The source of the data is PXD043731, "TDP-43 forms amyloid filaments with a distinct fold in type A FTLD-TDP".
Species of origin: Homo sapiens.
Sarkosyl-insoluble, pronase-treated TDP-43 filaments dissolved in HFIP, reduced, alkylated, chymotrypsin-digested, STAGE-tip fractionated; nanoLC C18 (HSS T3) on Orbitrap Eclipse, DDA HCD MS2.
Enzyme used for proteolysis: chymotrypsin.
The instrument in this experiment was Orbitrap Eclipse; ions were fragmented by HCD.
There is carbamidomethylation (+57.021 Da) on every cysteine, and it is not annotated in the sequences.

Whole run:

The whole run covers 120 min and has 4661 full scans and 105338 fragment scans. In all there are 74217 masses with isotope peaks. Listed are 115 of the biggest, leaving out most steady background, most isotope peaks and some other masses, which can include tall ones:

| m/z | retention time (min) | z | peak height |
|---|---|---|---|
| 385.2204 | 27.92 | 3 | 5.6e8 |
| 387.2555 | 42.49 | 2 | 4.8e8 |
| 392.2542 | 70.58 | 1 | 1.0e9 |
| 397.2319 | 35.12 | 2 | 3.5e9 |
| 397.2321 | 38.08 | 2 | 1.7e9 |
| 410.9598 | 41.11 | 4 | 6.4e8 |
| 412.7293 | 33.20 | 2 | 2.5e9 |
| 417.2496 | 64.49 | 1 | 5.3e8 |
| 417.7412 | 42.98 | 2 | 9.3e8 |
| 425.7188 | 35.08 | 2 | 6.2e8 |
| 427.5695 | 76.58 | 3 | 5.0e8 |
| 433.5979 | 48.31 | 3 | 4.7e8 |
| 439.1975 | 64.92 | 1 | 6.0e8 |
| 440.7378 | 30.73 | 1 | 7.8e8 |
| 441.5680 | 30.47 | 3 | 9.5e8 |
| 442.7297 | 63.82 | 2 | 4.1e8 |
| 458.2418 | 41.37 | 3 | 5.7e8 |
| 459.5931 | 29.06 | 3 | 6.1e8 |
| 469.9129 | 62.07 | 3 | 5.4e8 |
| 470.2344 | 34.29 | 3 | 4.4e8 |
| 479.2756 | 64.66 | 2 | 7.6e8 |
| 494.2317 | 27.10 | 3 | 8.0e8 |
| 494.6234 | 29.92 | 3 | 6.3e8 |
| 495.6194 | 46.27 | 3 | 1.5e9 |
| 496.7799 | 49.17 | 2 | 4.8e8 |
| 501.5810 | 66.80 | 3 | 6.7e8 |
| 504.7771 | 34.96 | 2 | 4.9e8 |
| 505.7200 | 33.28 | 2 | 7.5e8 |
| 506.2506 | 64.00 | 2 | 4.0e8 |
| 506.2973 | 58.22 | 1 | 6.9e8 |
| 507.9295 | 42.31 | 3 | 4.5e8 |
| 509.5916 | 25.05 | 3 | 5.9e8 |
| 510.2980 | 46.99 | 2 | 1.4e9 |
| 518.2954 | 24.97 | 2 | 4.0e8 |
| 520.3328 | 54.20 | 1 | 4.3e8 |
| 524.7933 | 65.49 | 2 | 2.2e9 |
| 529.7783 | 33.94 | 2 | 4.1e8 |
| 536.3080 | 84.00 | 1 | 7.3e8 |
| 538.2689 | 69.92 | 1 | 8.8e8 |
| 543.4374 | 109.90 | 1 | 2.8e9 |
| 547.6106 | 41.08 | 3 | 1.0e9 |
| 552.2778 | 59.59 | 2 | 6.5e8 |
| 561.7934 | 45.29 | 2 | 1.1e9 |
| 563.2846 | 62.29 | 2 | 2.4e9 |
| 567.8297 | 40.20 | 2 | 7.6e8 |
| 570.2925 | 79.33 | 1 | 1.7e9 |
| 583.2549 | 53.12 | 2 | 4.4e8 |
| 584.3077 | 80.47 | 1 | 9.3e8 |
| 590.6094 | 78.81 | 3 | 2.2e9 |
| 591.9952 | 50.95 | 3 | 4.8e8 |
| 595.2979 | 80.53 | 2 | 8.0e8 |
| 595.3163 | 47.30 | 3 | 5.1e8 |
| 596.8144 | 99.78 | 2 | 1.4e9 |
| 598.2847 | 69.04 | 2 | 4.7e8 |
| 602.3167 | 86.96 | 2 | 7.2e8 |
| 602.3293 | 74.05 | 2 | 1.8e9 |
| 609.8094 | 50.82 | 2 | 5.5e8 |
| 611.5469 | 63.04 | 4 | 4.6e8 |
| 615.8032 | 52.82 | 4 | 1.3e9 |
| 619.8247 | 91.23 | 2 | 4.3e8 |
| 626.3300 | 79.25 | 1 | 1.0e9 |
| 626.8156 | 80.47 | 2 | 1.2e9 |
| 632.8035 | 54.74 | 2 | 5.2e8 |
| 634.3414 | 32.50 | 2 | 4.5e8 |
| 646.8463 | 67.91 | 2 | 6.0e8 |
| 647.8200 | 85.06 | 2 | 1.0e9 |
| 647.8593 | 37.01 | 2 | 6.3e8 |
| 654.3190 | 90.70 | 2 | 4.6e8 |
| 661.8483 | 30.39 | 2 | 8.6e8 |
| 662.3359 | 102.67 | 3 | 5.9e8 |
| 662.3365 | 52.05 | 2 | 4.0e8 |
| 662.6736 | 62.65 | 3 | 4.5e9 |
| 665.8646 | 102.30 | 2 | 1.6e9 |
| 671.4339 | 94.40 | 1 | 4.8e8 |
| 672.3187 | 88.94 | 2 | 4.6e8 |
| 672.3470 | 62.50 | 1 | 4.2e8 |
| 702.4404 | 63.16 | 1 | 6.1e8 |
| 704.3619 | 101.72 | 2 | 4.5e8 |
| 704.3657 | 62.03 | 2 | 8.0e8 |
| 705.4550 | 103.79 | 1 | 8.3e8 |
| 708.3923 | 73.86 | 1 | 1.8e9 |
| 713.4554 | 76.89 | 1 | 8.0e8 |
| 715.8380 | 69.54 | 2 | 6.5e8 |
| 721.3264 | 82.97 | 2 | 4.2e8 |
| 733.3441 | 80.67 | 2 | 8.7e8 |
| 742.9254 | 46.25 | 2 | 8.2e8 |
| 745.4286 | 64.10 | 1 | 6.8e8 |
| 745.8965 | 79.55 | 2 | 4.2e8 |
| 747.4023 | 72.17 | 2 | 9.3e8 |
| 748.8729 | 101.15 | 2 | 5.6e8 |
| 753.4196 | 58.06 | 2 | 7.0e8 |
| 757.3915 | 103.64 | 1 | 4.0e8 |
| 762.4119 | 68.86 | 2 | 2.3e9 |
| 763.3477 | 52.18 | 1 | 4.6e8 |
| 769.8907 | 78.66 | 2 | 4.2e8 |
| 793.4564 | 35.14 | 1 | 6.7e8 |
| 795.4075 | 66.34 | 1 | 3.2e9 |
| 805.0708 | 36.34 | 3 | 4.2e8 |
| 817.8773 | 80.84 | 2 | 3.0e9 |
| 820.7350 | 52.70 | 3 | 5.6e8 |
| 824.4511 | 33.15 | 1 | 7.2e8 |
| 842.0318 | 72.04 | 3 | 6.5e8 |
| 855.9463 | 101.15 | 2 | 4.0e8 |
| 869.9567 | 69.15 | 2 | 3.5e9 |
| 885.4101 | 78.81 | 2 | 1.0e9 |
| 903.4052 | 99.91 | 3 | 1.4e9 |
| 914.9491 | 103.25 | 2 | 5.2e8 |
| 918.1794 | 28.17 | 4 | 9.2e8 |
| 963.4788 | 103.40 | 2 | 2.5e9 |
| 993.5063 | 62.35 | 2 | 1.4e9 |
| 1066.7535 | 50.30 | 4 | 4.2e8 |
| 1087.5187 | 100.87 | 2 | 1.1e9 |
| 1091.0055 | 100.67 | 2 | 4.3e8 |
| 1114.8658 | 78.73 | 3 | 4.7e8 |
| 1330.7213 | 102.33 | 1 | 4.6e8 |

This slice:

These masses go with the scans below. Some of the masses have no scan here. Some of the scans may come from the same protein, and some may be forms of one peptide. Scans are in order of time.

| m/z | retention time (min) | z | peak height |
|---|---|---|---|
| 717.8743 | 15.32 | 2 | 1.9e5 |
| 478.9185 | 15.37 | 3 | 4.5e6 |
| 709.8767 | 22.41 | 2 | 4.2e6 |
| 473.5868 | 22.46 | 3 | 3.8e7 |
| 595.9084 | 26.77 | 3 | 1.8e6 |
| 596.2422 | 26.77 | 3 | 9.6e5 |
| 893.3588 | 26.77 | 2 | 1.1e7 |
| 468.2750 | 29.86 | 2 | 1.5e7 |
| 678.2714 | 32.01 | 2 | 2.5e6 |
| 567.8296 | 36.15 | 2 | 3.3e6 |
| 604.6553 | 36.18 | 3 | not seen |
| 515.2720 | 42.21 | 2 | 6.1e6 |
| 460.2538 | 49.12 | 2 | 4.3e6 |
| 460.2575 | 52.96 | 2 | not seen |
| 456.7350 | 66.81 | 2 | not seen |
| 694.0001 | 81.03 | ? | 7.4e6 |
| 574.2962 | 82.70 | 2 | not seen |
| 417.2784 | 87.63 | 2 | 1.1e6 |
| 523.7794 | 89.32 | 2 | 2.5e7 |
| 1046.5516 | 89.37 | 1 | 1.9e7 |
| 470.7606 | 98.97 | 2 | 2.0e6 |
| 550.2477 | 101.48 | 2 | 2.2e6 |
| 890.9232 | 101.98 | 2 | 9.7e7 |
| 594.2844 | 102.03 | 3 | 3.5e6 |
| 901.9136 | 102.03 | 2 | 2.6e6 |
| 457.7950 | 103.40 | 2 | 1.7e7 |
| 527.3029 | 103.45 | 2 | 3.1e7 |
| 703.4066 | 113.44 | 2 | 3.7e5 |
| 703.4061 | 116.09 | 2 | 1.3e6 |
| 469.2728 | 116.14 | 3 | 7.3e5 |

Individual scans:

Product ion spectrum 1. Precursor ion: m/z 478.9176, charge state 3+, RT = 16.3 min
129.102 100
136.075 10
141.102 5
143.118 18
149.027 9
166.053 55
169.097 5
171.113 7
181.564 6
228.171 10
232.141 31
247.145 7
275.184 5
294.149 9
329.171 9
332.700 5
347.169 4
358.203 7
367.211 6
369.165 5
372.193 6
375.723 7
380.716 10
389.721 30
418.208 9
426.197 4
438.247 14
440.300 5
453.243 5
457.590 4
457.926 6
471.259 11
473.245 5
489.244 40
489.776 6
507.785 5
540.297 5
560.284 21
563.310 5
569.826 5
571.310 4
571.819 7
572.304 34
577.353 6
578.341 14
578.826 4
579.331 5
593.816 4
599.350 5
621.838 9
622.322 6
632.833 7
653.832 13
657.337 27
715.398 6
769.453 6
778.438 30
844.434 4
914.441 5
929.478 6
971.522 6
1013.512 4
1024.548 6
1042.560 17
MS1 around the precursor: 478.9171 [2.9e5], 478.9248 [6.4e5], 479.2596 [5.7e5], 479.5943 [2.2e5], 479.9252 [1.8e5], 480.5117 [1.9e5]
Suggested sequence: KYGIEEHGKVKM[Oxidation]
Certainty: firm
Source protein: Gap junction alpha-1 protein (GJA1, P17302)
Peak labels:
166.053,y1
572.304,y10++
1042.560,b9
578.341,y5
653.832,y11++
136.075,Imm-Y
294.149,y2
358.203,y6++
715.398,y6
1024.548,b9-H2O
457.926,precursor-CH4SO+++ isotope
540.297,y10-CH4SO++
914.441,b8
473.245,precursor-NH3+++
457.590,precursor-CH4SO+++
844.434,y7
571.310,b10++

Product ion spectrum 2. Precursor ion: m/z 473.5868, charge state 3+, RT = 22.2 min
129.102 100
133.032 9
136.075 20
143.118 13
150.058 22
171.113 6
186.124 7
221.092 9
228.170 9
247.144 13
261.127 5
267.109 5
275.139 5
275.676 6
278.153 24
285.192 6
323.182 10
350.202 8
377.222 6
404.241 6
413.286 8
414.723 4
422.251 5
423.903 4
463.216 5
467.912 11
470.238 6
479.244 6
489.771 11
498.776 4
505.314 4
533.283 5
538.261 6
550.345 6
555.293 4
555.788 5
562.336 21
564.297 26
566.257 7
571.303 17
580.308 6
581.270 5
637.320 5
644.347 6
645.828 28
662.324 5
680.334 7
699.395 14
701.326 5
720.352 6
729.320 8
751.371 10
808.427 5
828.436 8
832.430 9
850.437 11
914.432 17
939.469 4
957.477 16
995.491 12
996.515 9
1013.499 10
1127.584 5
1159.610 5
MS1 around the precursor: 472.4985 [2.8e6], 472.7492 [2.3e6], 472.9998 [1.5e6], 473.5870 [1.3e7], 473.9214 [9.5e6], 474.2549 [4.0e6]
Against scan 1, the neutral mass is about 15.99 Da lighter. Shared peaks include that scan's b8 and b10++. Shifted by that mass, divided by the ion's charge: that scan's y1 to 150.058, y2 to 278.153, y5 to 562.336, y6 to 699.395, y6++ to 350.202.
Suggested sequence: KYGIEEHGKVKM
Certainty: firm
Source protein: Gap junction alpha-1 protein (GJA1, P17302)
Peak labels:
645.828,y11++
564.297,y10++
278.153,y2
150.058,y1
562.336,y5
136.075,Imm-Y
571.303,b10++
914.432,b8
957.477,y8
699.395,y6
143.118,int GI-CO
467.912,precursor-NH3+++
323.182,int HGK
228.170,int KV
221.092,int YG
350.202,y6++
413.286,int GKVK
828.436,y7
186.124,int GK
171.113,int GI
470.238,y8-H2O++
720.352,b6
285.192,int GKV
479.244,y8++
377.222,y3
422.251,int HGKV
261.127,y2-NH3
555.788,y10-NH3++
1127.584,y10
275.139,b2-NH3
267.109,int EH
637.320,y11-NH3++
463.216,int YGIE
939.469,y8-H2O
505.314,y4
414.723,y7++
555.293,y10-H2O++

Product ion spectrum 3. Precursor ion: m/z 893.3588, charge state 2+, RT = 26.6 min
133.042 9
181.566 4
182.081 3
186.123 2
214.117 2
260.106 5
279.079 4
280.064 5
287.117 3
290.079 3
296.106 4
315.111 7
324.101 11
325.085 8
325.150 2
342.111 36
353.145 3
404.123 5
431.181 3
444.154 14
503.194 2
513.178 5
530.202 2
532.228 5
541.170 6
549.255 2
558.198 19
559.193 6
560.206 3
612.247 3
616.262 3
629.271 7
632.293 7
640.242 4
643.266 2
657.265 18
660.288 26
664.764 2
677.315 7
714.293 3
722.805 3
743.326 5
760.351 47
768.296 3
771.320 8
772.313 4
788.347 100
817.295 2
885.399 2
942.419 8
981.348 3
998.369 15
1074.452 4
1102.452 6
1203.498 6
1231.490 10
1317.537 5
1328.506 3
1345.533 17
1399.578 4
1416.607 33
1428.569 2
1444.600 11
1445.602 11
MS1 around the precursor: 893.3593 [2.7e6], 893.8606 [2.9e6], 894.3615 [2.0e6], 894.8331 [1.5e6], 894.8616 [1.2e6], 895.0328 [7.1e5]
Suggested sequence: RCNTQQPGCENVCY
Certainty: firm
Source protein: Gap junction alpha-1 protein (GJA1, P17302)
Peak labels:
788.347,b6
760.351,a6
342.111,y2
1416.607,a12
660.288,b5
558.198,int PGCEN
657.265,int PGCENV
1345.533,b11
998.369,y8
444.154,int PGCE
1445.602,b12 isotope
1444.600,b12
324.101,y2-H2O
1231.490,b10
133.042,Imm-C(cam)
771.320,b6-NH3
942.419,b8
315.111,int PGC
632.293,a5
1203.498,a10
1102.452,b9
532.228,b4
1317.537,a11
260.106,int VC
404.123,int CEN
1074.452,a9
431.181,b3
722.805,b12++
1328.506,b11-NH3
714.293,b12-NH3++
290.079,int CE
981.348,y8-NH3
182.081,y1
503.194,int CENV
214.117,int NV
643.266,b5-NH3
885.399,b7
664.764,b11-NH3++
186.123,int NV-CO

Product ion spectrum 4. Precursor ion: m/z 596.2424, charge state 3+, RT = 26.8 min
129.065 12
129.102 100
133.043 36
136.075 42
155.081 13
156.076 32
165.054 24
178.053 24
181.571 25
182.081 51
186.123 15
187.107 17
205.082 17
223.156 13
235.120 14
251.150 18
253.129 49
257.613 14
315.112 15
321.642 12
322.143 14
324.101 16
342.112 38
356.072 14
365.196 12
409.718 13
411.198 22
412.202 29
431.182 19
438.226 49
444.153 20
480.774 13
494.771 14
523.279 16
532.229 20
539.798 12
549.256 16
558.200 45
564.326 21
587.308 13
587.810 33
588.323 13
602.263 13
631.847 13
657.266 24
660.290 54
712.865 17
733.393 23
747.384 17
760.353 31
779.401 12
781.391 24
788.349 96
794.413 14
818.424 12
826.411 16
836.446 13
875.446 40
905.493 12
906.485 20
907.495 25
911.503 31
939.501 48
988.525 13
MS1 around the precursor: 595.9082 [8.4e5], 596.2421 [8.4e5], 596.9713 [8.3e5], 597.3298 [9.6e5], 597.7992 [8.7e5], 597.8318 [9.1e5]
Suggested sequence: RCNTQQPGCENVCY selected as M+1
Certainty: good
Source protein: Gap junction alpha-1 protein (GJA1, P17302)
Peak labels:
788.349,b6
660.290,b5
182.081,y1
558.200,int PGCEN
136.075,Imm-Y
342.112,y2
133.043,Imm-C(cam)
760.353,a6
657.266,int PGCENV
411.198,int QQPG
444.153,int PGCE
532.229,b4
431.182,b3
324.101,y2-H2O
315.112,int PGC
257.613,b4-H2O++
322.143,b5-H2O++ isotope
321.642,b5-H2O++

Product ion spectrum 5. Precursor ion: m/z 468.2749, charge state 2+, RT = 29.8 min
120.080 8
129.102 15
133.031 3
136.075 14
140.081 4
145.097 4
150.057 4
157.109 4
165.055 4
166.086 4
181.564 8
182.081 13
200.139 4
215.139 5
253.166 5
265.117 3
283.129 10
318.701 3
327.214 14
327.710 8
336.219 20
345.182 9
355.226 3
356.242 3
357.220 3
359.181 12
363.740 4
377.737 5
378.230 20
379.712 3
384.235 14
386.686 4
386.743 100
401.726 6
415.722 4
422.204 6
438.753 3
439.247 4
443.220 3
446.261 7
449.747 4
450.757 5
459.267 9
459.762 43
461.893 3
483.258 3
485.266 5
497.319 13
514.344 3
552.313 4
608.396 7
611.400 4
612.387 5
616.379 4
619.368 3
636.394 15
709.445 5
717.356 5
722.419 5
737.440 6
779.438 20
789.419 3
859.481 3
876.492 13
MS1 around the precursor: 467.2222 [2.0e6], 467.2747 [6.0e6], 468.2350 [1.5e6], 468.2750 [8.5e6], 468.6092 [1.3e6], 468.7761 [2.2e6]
Suggested sequence: RGGLLRTY
Certainty: firm
Source protein: Gap junction alpha-1 protein (GJA1, P17302)
Peak labels:
459.762,precursor-NH3++
779.438,y7
636.394,b6-NH3
384.235,b4
136.075,Imm-Y
327.214,b6++
182.081,y1
497.319,b5
283.129,y2
459.267,precursor-H2O++
737.440,b7-NH3
422.204,y3-NH3
722.419,y6
377.737,b7++
552.313,y4
356.242,a4
265.117,y2-H2O
318.701,b6-NH3++

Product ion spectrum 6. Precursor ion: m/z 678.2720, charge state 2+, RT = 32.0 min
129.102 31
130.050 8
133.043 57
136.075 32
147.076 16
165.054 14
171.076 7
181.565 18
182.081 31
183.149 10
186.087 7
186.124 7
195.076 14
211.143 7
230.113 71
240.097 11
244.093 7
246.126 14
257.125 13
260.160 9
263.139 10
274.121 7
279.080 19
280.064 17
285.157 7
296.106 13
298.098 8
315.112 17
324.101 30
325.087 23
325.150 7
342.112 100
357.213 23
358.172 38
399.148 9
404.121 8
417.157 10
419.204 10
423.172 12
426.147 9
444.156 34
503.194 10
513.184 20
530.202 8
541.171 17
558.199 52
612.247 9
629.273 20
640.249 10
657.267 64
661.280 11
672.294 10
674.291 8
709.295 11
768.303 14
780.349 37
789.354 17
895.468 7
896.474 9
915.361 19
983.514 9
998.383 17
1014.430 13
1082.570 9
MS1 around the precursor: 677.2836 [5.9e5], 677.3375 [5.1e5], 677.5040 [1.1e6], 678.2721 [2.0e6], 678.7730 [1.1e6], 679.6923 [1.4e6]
Compared with scan 3, the neutral mass is about 430.17 Da lighter. Recurring here: scan 3's y1 and y2. Shifted by that mass: that scan's b5 to 230.113 (b2 here), b6 to 358.172 (b3 here), b11 to 915.361 (b8 here), b12 to 1014.430 (b9 here).
Suggested sequence: TQQPGCENVCY
Certainty: firm
Source protein: Gap junction alpha-1 protein (GJA1, P17302) (or a close relative)
Peak labels:
342.112,y2
230.113,b2
657.267,int PGCENV
133.043,Imm-C(cam)
558.199,int PGCEN
358.172,b3
444.156,int PGCE
136.075,Imm-Y
182.081,y1
324.101,y2-H2O
915.361,b8
315.112,int PGC
1014.430,b9
423.172,y3-H2O
503.194,int CENV
404.121,int CEN

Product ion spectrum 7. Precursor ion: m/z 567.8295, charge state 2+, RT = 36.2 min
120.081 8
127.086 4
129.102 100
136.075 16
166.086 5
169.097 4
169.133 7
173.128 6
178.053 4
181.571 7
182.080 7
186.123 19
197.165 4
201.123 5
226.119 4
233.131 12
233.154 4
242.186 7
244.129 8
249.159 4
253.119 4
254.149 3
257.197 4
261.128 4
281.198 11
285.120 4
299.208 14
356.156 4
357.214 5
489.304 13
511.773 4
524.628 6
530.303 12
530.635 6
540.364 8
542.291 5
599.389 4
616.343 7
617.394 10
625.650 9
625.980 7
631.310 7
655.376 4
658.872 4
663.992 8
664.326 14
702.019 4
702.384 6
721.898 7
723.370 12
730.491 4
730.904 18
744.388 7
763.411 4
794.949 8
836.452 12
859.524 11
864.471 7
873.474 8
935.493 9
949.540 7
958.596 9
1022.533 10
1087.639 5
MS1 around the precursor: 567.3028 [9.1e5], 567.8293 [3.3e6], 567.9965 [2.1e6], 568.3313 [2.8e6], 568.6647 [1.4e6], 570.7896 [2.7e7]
Suggested sequence: GKLLDKVQAY
Certainty: firm
Source protein: Gap junction alpha-1 protein (GJA1, P17302)
Peak labels:
186.123,b2
136.075,Imm-Y
299.208,b3
723.370,y6
836.452,y7
281.198,b3-H2O
949.540,y8
182.080,y1
357.214,int LDK
169.097,b2-NH3
253.119,y2
Probably mixed in: IKGSGTAEVELKKGATL, 3+, precursor 568.00. Ions: b2 242.186, y5 489.304, y6 617.394, b8 744.388, y8 859.524, y9 958.596, y10 1087.639

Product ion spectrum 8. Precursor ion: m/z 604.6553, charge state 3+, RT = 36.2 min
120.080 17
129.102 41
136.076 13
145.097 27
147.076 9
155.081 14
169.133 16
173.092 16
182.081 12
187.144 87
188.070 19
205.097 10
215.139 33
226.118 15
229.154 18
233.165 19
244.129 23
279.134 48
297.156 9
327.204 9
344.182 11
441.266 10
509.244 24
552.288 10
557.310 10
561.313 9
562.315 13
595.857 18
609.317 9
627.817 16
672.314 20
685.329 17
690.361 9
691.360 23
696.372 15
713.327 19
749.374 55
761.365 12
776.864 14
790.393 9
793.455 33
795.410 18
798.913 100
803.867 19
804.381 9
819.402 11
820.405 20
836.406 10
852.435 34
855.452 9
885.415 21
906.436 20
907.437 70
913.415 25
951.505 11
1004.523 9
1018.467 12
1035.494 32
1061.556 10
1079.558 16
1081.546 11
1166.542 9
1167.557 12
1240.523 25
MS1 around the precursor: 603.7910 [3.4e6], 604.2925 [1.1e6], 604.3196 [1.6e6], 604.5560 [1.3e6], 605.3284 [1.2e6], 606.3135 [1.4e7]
Suggested sequence: TLVKDRNVATPRDYY selected as M+1
Certainty: firm
Source protein: Glycogen phosphorylase, muscle form (PYGM, P11217)
Peak labels:
798.913,y13++
187.144,a2
749.374,y12++
215.139,b2
885.415,y7
713.327,y5
685.329,y11++
627.817,y10++
136.076,Imm-Y
182.081,y1
855.452,y14++
790.393,y13-NH3++

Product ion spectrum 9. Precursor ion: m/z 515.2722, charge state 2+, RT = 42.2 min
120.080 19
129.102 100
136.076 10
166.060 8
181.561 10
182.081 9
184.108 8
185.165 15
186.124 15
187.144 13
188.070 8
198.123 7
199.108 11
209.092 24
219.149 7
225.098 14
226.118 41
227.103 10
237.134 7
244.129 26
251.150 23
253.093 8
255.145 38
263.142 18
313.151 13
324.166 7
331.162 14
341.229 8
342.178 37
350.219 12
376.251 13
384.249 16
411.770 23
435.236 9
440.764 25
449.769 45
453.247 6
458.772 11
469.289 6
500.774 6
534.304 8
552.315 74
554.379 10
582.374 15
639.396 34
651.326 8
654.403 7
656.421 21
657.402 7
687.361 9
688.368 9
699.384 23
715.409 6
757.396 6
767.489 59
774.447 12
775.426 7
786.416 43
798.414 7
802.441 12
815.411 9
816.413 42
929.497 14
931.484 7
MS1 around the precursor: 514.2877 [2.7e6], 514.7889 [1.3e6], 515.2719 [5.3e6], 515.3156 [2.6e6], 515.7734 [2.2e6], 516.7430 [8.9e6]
Suggested sequence: DKSFPISHV
Certainty: firm
Source protein: Gap junction alpha-1 protein (GJA1, P17302)
Peak labels:
552.315,y5
786.416,y7
226.118,b2-H2O
255.145,y2
342.178,y3
244.129,b2
699.384,y6
120.080,Imm-F
331.162,b3
313.151,b3-H2O
227.103,b2-NH3
688.368,b6
435.236,int PISH
534.304,y5-H2O
324.166,y3-H2O
237.134,y2-H2O
757.396,b7-H2O

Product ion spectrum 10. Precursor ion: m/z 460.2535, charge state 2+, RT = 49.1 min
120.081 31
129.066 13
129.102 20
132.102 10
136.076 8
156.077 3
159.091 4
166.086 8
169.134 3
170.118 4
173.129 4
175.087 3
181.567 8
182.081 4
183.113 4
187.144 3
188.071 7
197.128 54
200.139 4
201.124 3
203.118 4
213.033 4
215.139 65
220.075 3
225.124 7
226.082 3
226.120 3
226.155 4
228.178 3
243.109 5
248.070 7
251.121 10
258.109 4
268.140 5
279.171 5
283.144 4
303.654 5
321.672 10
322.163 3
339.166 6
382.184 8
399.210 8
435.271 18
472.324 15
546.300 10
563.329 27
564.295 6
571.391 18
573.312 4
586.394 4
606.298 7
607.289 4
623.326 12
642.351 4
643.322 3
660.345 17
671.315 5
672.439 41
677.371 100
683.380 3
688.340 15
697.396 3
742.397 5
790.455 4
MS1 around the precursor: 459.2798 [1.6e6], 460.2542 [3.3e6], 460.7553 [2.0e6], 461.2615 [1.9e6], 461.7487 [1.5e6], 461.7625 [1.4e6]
Suggested sequence: EINQRFL
Certainty: firm
Source protein: Glycogen phosphorylase, muscle form (PYGM, P11217)
Peak labels:
677.371,y5
215.139,a2
120.081,Imm-F
563.329,y4
435.271,y3
660.345,y5-NH3
623.326,b5-H2O
546.300,y4-NH3
132.102,y1
399.210,int NQR
225.124,b2-H2O
339.166,b3-H2O
243.109,int NQ
279.171,y2
790.455,y6

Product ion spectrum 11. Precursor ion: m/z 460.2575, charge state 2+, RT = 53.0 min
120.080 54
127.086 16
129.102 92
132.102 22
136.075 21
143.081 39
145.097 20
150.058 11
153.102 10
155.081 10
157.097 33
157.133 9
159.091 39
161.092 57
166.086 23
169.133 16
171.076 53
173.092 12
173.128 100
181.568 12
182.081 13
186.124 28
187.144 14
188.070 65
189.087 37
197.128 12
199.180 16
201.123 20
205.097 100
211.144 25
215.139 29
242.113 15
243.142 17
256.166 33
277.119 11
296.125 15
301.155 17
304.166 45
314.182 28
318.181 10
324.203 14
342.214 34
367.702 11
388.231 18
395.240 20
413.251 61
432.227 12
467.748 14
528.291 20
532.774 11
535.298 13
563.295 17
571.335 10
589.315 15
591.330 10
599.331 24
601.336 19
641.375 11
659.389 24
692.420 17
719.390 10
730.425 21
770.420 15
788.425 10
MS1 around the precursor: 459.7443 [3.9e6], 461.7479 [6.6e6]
Suggested sequence: STAGGKVWL selected as M+1
Certainty: firm
Source protein: Gap junction alpha-1 protein (GJA1, P17302)
Peak labels:
161.092,a2
171.076,b2-H2O
159.091,Imm-W
189.087,b2
659.389,y6
132.102,y1
730.425,y7
601.336,b7
242.113,b3-H2O
318.181,y2

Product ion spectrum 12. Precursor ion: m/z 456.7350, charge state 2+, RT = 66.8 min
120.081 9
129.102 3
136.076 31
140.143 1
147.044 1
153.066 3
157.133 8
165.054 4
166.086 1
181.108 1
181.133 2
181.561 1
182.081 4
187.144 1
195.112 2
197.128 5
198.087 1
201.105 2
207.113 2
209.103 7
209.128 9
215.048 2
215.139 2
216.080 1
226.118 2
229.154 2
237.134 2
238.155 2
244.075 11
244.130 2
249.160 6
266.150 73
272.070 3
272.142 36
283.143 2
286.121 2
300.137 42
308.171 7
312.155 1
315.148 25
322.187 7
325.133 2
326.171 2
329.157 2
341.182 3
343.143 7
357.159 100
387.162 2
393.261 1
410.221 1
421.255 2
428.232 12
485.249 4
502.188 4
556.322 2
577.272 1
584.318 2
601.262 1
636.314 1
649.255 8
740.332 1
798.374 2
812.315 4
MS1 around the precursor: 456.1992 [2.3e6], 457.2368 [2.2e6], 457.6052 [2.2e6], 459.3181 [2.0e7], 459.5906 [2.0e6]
Suggested sequence: YLAHVFY
Certainty: good
Source protein: Gap junction alpha-1 protein (GJA1, P17302)
Peak labels:
136.076,Imm-Y
120.081,Imm-F
249.160,a2
182.081,y1
485.249,b4
584.318,b5
556.322,a5
283.143,y4++
636.314,y5

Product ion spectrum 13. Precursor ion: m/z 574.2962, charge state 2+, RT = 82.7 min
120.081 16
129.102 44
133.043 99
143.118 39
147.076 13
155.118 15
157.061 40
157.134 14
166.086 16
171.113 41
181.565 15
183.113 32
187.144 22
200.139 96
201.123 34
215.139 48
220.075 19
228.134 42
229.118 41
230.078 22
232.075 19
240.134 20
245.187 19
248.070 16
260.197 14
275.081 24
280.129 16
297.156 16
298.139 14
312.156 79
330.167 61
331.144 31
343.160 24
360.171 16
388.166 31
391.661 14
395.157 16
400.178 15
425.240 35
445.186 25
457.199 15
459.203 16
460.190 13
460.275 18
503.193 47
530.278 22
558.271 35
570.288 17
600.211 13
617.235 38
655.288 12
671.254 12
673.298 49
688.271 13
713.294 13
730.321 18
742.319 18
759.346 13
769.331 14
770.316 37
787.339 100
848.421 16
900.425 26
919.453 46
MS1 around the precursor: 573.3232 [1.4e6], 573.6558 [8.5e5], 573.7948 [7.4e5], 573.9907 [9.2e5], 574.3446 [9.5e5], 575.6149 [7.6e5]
Suggested sequence: NLADCIAEKL selected as M+1
Certainty: fair
Source protein: HEAT repeat-containing protein 1 (HEATR1, Q9H583), if the peptide is right
Peak labels:
133.043,Imm-C(cam)
200.139,a2
919.453,y8
228.134,b2
460.275,y4
848.421,y7
260.197,y2

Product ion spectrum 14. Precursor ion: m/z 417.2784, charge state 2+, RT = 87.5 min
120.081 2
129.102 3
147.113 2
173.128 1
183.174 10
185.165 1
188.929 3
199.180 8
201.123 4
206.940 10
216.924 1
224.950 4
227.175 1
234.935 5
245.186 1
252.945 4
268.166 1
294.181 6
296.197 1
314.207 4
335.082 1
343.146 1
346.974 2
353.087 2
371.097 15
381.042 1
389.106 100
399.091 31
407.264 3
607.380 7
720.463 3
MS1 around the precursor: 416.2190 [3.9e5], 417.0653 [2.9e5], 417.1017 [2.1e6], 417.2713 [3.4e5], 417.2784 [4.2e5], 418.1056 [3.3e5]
Suggested sequence: IISILFK
Certainty: good
Source protein: Gap junction alpha-1 protein (GJA1, P17302) (or a close relative)
Peak labels:
199.180,a2
607.380,y5
294.181,y2
314.207,b3
407.264,y3
129.102,y1-H2O
720.463,y6
120.081,Imm-F
147.113,y1
296.197,b3-H2O
227.175,b2

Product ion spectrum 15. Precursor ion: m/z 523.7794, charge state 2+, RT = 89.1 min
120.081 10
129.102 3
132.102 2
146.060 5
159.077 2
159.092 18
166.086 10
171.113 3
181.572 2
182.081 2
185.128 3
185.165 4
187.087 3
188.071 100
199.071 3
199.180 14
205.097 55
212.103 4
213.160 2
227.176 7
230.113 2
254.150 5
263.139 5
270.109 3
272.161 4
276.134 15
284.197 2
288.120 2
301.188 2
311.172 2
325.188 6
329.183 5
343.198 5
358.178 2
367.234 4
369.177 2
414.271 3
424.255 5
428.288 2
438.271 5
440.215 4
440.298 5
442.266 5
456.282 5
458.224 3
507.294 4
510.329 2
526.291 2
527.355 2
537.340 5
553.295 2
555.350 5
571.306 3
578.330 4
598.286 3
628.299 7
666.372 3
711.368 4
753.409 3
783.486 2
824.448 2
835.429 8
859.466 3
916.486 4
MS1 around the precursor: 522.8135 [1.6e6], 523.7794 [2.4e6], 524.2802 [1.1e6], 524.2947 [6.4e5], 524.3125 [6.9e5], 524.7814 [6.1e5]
Suggested sequence: LLGTAVESAW
Certainty: firm
Source protein: Gap junction alpha-1 protein (GJA1, P17302)
Peak labels:
205.097,y1
159.092,Imm-W
276.134,y2
199.180,a2
227.176,b2
254.150,int LGT-H2O
456.282,b5
537.340,b6-H2O
343.198,int LGTA
438.271,b5-H2O
329.183,int GTAV
555.350,b6
212.103,int GTA-H2O
272.161,int LGT
367.234,b4-H2O
753.409,b8-H2O
270.109,int ESA-H2O
187.087,y1-H2O
824.448,b9-H2O
284.197,b3
230.113,int GTA
288.120,int ESA
428.288,a5
527.355,a6

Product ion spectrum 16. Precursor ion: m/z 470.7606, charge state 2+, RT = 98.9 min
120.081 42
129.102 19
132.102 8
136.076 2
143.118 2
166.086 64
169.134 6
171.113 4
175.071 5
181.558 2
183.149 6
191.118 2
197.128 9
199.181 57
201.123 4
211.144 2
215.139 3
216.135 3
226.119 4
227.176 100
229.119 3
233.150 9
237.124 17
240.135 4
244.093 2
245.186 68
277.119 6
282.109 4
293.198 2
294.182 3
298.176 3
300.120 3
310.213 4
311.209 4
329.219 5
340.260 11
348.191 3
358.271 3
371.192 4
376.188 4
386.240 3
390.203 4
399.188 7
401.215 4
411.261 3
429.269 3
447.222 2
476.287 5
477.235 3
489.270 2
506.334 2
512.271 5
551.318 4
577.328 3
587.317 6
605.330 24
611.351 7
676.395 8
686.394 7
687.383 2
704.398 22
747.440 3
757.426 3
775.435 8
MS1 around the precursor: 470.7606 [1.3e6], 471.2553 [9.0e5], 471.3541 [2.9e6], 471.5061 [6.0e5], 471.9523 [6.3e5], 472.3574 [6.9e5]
Suggested sequence: KSIFEVAF
Certainty: firm
Source protein: Gap junction alpha-1 protein (GJA1, P17302)
Peak labels:
166.086,y1
120.081,Imm-F
605.330,b5
704.398,b6
237.124,y2
775.435,b7
686.394,b6-H2O
587.317,b5-H2O
476.287,b4
329.219,b3
390.203,int IFE
311.209,b3-H2O
376.188,int FEV
216.135,b2
757.426,b7-H2O
477.235,int SIFE
348.191,int SIF
747.440,a7
489.270,int IFEV
447.222,y4-H2O

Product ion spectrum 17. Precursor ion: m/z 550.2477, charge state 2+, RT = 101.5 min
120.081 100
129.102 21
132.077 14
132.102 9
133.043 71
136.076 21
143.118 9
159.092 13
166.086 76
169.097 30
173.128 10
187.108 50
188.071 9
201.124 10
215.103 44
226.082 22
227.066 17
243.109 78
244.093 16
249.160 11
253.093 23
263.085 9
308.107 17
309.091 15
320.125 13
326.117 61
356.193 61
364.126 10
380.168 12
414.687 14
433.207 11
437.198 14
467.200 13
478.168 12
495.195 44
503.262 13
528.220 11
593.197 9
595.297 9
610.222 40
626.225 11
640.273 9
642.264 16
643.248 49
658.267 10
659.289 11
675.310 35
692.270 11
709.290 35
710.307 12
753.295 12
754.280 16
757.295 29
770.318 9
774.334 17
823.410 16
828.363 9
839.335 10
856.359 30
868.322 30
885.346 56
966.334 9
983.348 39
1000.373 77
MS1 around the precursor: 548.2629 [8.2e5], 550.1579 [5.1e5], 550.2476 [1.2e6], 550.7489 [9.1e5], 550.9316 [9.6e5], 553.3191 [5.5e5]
Suggested sequence: NQLFGDVCF
Certainty: firm
Source protein: LIM and senescent cell antigen-like-containing domain protein 1 (LIMS1, P48059)
Peak labels:
120.081,Imm-F
243.109,b2
166.086,y1
133.043,Imm-C(cam)
326.117,y2
356.193,b3
675.310,b6
226.082,b2-NH3
308.107,y2-H2O
320.125,int FGD
503.262,b4
433.207,int LFGD

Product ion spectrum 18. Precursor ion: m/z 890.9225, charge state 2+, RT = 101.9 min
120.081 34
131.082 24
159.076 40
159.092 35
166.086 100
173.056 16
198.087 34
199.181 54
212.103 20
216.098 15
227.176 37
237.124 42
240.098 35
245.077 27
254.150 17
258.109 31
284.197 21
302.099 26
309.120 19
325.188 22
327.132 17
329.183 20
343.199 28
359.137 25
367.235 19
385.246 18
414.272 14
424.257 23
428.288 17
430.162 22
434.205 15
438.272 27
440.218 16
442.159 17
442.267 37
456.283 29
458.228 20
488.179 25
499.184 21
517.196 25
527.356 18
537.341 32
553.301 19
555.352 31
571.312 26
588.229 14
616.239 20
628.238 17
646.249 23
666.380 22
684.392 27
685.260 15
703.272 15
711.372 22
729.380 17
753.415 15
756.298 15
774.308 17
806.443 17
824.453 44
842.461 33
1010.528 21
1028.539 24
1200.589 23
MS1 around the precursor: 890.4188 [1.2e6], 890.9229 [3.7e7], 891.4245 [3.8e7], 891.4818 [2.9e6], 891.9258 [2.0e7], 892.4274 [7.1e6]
Compared with scan 15, this peptide measures about 734.29 Da heavier. The peaks in common include scan 15's b2, b3, b5 and b6.
Suggested sequence: LLGTAVESAWGDEQSAF
Certainty: firm
Source protein: Gap junction alpha-1 protein (GJA1, P17302)
Peak labels:
166.086,y1
199.181,a2
824.453,b9-H2O
237.124,y2
159.076,int GT
227.176,b2
159.092,Imm-W
240.098,int EQ-H2O
120.081,Imm-F
198.087,int QS-H2O
842.461,b9
537.341,b6-H2O
555.352,b6
258.109,int EQ
456.283,b5
343.199,int LGTA
438.272,b5-H2O
684.392,b7
245.077,int DE
302.099,int GDE
359.137,int WGD
488.179,int WGDE
1028.539,b10
131.082,int GT-CO
1200.589,b12
666.380,b7-H2O
284.197,b3
1010.528,b10-H2O
329.183,int GTAV
367.235,b4-H2O
385.246,b4
527.356,a6
428.288,a5
173.056,int GD
753.415,b8-H2O
216.098,int QS
434.205,y4-H2O

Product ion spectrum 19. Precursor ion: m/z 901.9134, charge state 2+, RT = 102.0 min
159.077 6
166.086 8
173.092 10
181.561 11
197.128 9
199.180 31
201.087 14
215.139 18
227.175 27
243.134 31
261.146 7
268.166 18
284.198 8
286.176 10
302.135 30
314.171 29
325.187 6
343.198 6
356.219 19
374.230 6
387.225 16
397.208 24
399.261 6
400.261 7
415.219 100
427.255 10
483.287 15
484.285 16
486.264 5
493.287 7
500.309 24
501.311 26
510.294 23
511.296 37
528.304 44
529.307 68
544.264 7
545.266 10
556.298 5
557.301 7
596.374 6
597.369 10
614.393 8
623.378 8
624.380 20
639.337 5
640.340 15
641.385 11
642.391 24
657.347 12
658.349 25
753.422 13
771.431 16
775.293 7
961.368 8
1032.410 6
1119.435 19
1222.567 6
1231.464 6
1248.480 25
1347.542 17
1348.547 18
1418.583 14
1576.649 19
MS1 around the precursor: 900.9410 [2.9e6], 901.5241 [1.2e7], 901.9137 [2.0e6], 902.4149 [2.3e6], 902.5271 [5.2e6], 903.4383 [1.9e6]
Against scan 18, the neutral mass is about 21.98 Da heavier. Recurring here: scan 18's b2, b3 and y1.
Suggested sequence: LLGTAVESAWGDEQSAF with a sodium ion in place of a proton (+21.982 Da); the site is not settled
Certainty: good
Source protein: Gap junction alpha-1 protein (GJA1, P17302)
Peak labels:
199.180,a2
227.175,b2
1248.480,y11
1119.435,y10
1576.649,y15
1348.547,y12 isotope
1347.542,y12
771.431,b8
1418.583,y13
753.422,b8-H2O
166.086,y1
961.368,y8
284.198,b3
775.293,y7
1231.464,y11-NH3
1032.410,y9
343.198,int LGTA

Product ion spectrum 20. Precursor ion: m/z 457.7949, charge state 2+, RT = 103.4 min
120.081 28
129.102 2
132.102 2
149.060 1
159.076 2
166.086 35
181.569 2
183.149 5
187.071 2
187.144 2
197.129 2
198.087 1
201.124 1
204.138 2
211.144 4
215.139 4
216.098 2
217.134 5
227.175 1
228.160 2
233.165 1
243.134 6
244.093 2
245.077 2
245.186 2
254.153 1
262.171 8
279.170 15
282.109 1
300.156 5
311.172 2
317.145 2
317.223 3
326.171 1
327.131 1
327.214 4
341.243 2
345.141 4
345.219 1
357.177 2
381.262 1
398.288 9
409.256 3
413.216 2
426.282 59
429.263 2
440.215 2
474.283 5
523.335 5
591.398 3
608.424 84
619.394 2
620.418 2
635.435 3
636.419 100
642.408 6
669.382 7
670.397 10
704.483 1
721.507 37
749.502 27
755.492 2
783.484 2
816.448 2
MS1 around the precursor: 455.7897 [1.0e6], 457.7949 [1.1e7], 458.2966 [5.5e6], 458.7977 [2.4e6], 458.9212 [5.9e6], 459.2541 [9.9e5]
Suggested sequence: RGLVPILF
Certainty: firm
Source protein: Mitochondrial nicotinamide adenine dinucleotide transporter SLC25A51 (SLC25A51, Q9H1U9) (or a close relative)
Peak labels:
636.419,b6
608.424,a6
426.282,b4
721.507,a7
166.086,y1
120.081,Imm-F
749.502,b7
279.170,y2
398.288,a4
262.171,b5++
523.335,b5
183.149,int PI-CO
211.144,int PI
327.214,b3
409.256,b4-NH3
619.394,b6-NH3
197.129,int VP
227.175,int IL

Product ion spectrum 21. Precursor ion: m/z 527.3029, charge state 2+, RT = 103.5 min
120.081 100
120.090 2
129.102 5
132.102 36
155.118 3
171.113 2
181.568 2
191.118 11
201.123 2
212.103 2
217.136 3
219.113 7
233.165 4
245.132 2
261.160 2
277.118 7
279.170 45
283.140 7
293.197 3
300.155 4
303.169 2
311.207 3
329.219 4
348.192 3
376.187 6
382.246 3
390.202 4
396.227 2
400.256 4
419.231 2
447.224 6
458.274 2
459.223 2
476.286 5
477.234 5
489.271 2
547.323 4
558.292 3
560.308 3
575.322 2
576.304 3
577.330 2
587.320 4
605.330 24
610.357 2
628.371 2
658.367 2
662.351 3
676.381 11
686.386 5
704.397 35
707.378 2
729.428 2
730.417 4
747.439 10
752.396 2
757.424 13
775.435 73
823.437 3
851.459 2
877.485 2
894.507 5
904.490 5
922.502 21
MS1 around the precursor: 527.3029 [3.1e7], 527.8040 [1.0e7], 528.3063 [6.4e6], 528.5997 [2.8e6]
Relative to scan 16, the neutral mass is about 113.08 Da heavier. Shared peaks include that scan's b3, b4, b5, b6 and b7. Moved by the same mass: that scan's y1 to 279.170 (y2 here).
Suggested sequence: KSIFEVAFL
Certainty: firm
Source protein: Gap junction alpha-1 protein (GJA1, P17302)
Peak labels:
120.081,Imm-F
775.435,b7
279.170,y2
132.102,y1
704.397,b6
605.330,b5
922.502,b8
757.424,b7-H2O
191.118,int AF-CO
747.439,a7
219.113,int AF
277.118,int FE
447.224,int FEVA
376.187,int FEV
477.234,int SIFE
476.286,b4
686.386,b6-H2O
904.490,b8-H2O
894.507,a8
390.202,int IFE
329.219,b3
587.320,b5-H2O
300.155,int EVA
560.308,y5-H2O
311.207,b3-H2O
348.192,int SIF
201.123,int SI
577.330,a5
458.274,b4-H2O
489.271,int IFEV
261.160,y2-H2O
171.113,int VA
707.378,y6-H2O
303.169,b5++

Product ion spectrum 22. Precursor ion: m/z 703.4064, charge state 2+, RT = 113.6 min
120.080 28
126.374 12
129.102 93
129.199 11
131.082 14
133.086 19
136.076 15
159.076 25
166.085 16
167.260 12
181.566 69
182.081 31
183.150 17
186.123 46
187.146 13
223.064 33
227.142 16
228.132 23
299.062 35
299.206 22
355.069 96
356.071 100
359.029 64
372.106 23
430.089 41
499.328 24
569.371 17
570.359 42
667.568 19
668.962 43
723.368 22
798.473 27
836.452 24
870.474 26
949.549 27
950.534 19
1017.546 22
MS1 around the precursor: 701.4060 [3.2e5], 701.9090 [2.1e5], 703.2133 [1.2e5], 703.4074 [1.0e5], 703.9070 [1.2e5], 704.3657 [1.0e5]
Compared with scan 7, the neutral mass is about 271.15 Da heavier. Recurring here: that scan's y1, y6, y7 and y8. Moved by the same mass: that scan's b3 to 570.359 (b6 here).
Suggested sequence: SALGKLLDKVQAY
Certainty: firm
Source protein: Gap junction alpha-1 protein (GJA1, P17302)
Peak labels:
570.359,b6
182.081,y1
798.473,b8
949.549,y8
159.076,b2
836.452,y7
723.368,y6
136.076,Imm-Y
131.082,a2

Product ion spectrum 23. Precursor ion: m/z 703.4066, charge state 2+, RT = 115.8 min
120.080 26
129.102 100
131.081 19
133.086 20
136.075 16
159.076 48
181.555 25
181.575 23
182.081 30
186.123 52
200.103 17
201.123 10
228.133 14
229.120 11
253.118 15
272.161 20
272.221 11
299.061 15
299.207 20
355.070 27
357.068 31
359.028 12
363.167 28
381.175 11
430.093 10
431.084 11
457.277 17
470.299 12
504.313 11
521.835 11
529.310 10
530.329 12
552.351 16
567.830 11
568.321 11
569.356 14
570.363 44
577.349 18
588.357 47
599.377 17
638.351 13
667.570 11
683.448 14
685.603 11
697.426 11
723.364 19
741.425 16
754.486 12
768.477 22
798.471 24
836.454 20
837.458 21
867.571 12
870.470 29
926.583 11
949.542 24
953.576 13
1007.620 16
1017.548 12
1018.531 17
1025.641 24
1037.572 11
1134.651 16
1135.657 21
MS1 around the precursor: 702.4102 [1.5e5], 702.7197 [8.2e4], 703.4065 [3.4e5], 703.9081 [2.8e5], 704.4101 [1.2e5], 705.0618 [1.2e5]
Same precursor as scan 22, but 2 min later. Shared peaks include that scan's b2, b6, b8, y1, y6, y7 and y8.
Suggested sequence: SALGKLLDKVQAY
Certainty: firm
Source protein: Gap junction alpha-1 protein (GJA1, P17302)
Peak labels:
159.076,b2
570.363,b6
182.081,y1
363.167,y3-H2O
798.471,b8
949.542,y8
1025.641,b10
1135.657,y10 isotope
837.458,y7 isotope
836.454,y7
299.207,int LGK
272.161,b3
723.364,y6
131.081,a2
577.349,b11++
457.277,b5
1007.620,b10-H2O
1134.651,y10
552.351,b6-H2O
136.075,Imm-Y
253.118,y2
683.448,b7
470.299,int KLLD
504.313,b10-H2O++
381.175,y3
926.583,b9
567.830,y10++

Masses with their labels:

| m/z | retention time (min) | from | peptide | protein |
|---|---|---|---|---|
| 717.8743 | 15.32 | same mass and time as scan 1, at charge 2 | KYGIEEHGKVKM[Oxidation] | GJA1 |
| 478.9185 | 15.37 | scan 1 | KYGIEEHGKVKM[Oxidation] | GJA1 |
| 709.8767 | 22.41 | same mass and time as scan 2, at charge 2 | KYGIEEHGKVKM | GJA1 |
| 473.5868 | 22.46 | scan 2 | KYGIEEHGKVKM | GJA1 |
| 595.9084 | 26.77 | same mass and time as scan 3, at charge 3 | RCNTQQPGCENVCY | GJA1 |
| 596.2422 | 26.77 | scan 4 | RCNTQQPGCENVCY selected as M+1 | GJA1 |
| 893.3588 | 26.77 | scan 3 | RCNTQQPGCENVCY | GJA1 |
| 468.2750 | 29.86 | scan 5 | RGGLLRTY | GJA1 |
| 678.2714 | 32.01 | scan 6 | TQQPGCENVCY | GJA1 (or a close relative) |
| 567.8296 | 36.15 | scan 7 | GKLLDKVQAY | GJA1 |
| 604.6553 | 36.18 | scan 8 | TLVKDRNVATPRDYY selected as M+1 | PYGM |
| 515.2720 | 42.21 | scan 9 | DKSFPISHV | GJA1 |
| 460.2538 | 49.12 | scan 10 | EINQRFL | PYGM |
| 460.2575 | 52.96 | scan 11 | STAGGKVWL selected as M+1 | GJA1 |
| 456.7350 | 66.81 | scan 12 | YLAHVFY | GJA1 |
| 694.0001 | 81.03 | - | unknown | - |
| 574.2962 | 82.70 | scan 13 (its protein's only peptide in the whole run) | NLADCIAEKL selected as M+1 (uncertain) | HEATR1, if the peptide is right (rests on one peptide) |
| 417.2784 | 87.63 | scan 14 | IISILFK | GJA1 (or a close relative) |
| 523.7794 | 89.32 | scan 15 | LLGTAVESAW | GJA1 |
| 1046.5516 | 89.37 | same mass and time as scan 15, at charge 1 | LLGTAVESAW | GJA1 |
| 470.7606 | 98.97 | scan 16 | KSIFEVAF | GJA1 |
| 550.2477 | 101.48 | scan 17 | NQLFGDVCF | LIMS1 |
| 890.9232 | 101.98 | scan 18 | LLGTAVESAWGDEQSAF | GJA1 |
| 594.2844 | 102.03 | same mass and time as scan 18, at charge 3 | LLGTAVESAWGDEQSAF | GJA1 |
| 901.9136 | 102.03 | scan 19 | LLGTAVESAWGDEQSAF, carrying a sodium ion in place of a proton (+21.982 Da) at an undetermined site | GJA1 |
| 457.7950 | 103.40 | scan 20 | RGLVPILF | SLC25A51 (or a close relative) |
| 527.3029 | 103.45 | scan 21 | KSIFEVAFL | GJA1 |
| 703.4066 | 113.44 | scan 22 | SALGKLLDKVQAY | GJA1 |
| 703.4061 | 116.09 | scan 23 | SALGKLLDKVQAY | GJA1 |
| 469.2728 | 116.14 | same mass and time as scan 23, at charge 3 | SALGKLLDKVQAY | GJA1 |

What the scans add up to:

- Scans 1, 2, 3, 4, 5, 6, 7, 9, 11, 12, 14, 15, 16, 18, 19, 21, 22 and 23: 14 peptides of Gap junction alpha-1 protein (GJA1, P17302). These scans cover residues 5-26, 36-75, 92-98 and 136-170 of its 382 residues. 2 of the peptides could also come from a close relative.
- Scans 8 and 10: 2 peptides of Glycogen phosphorylase, muscle form (PYGM, P11217). These scans cover residues 39-53 and 406-412 of its 842 residues.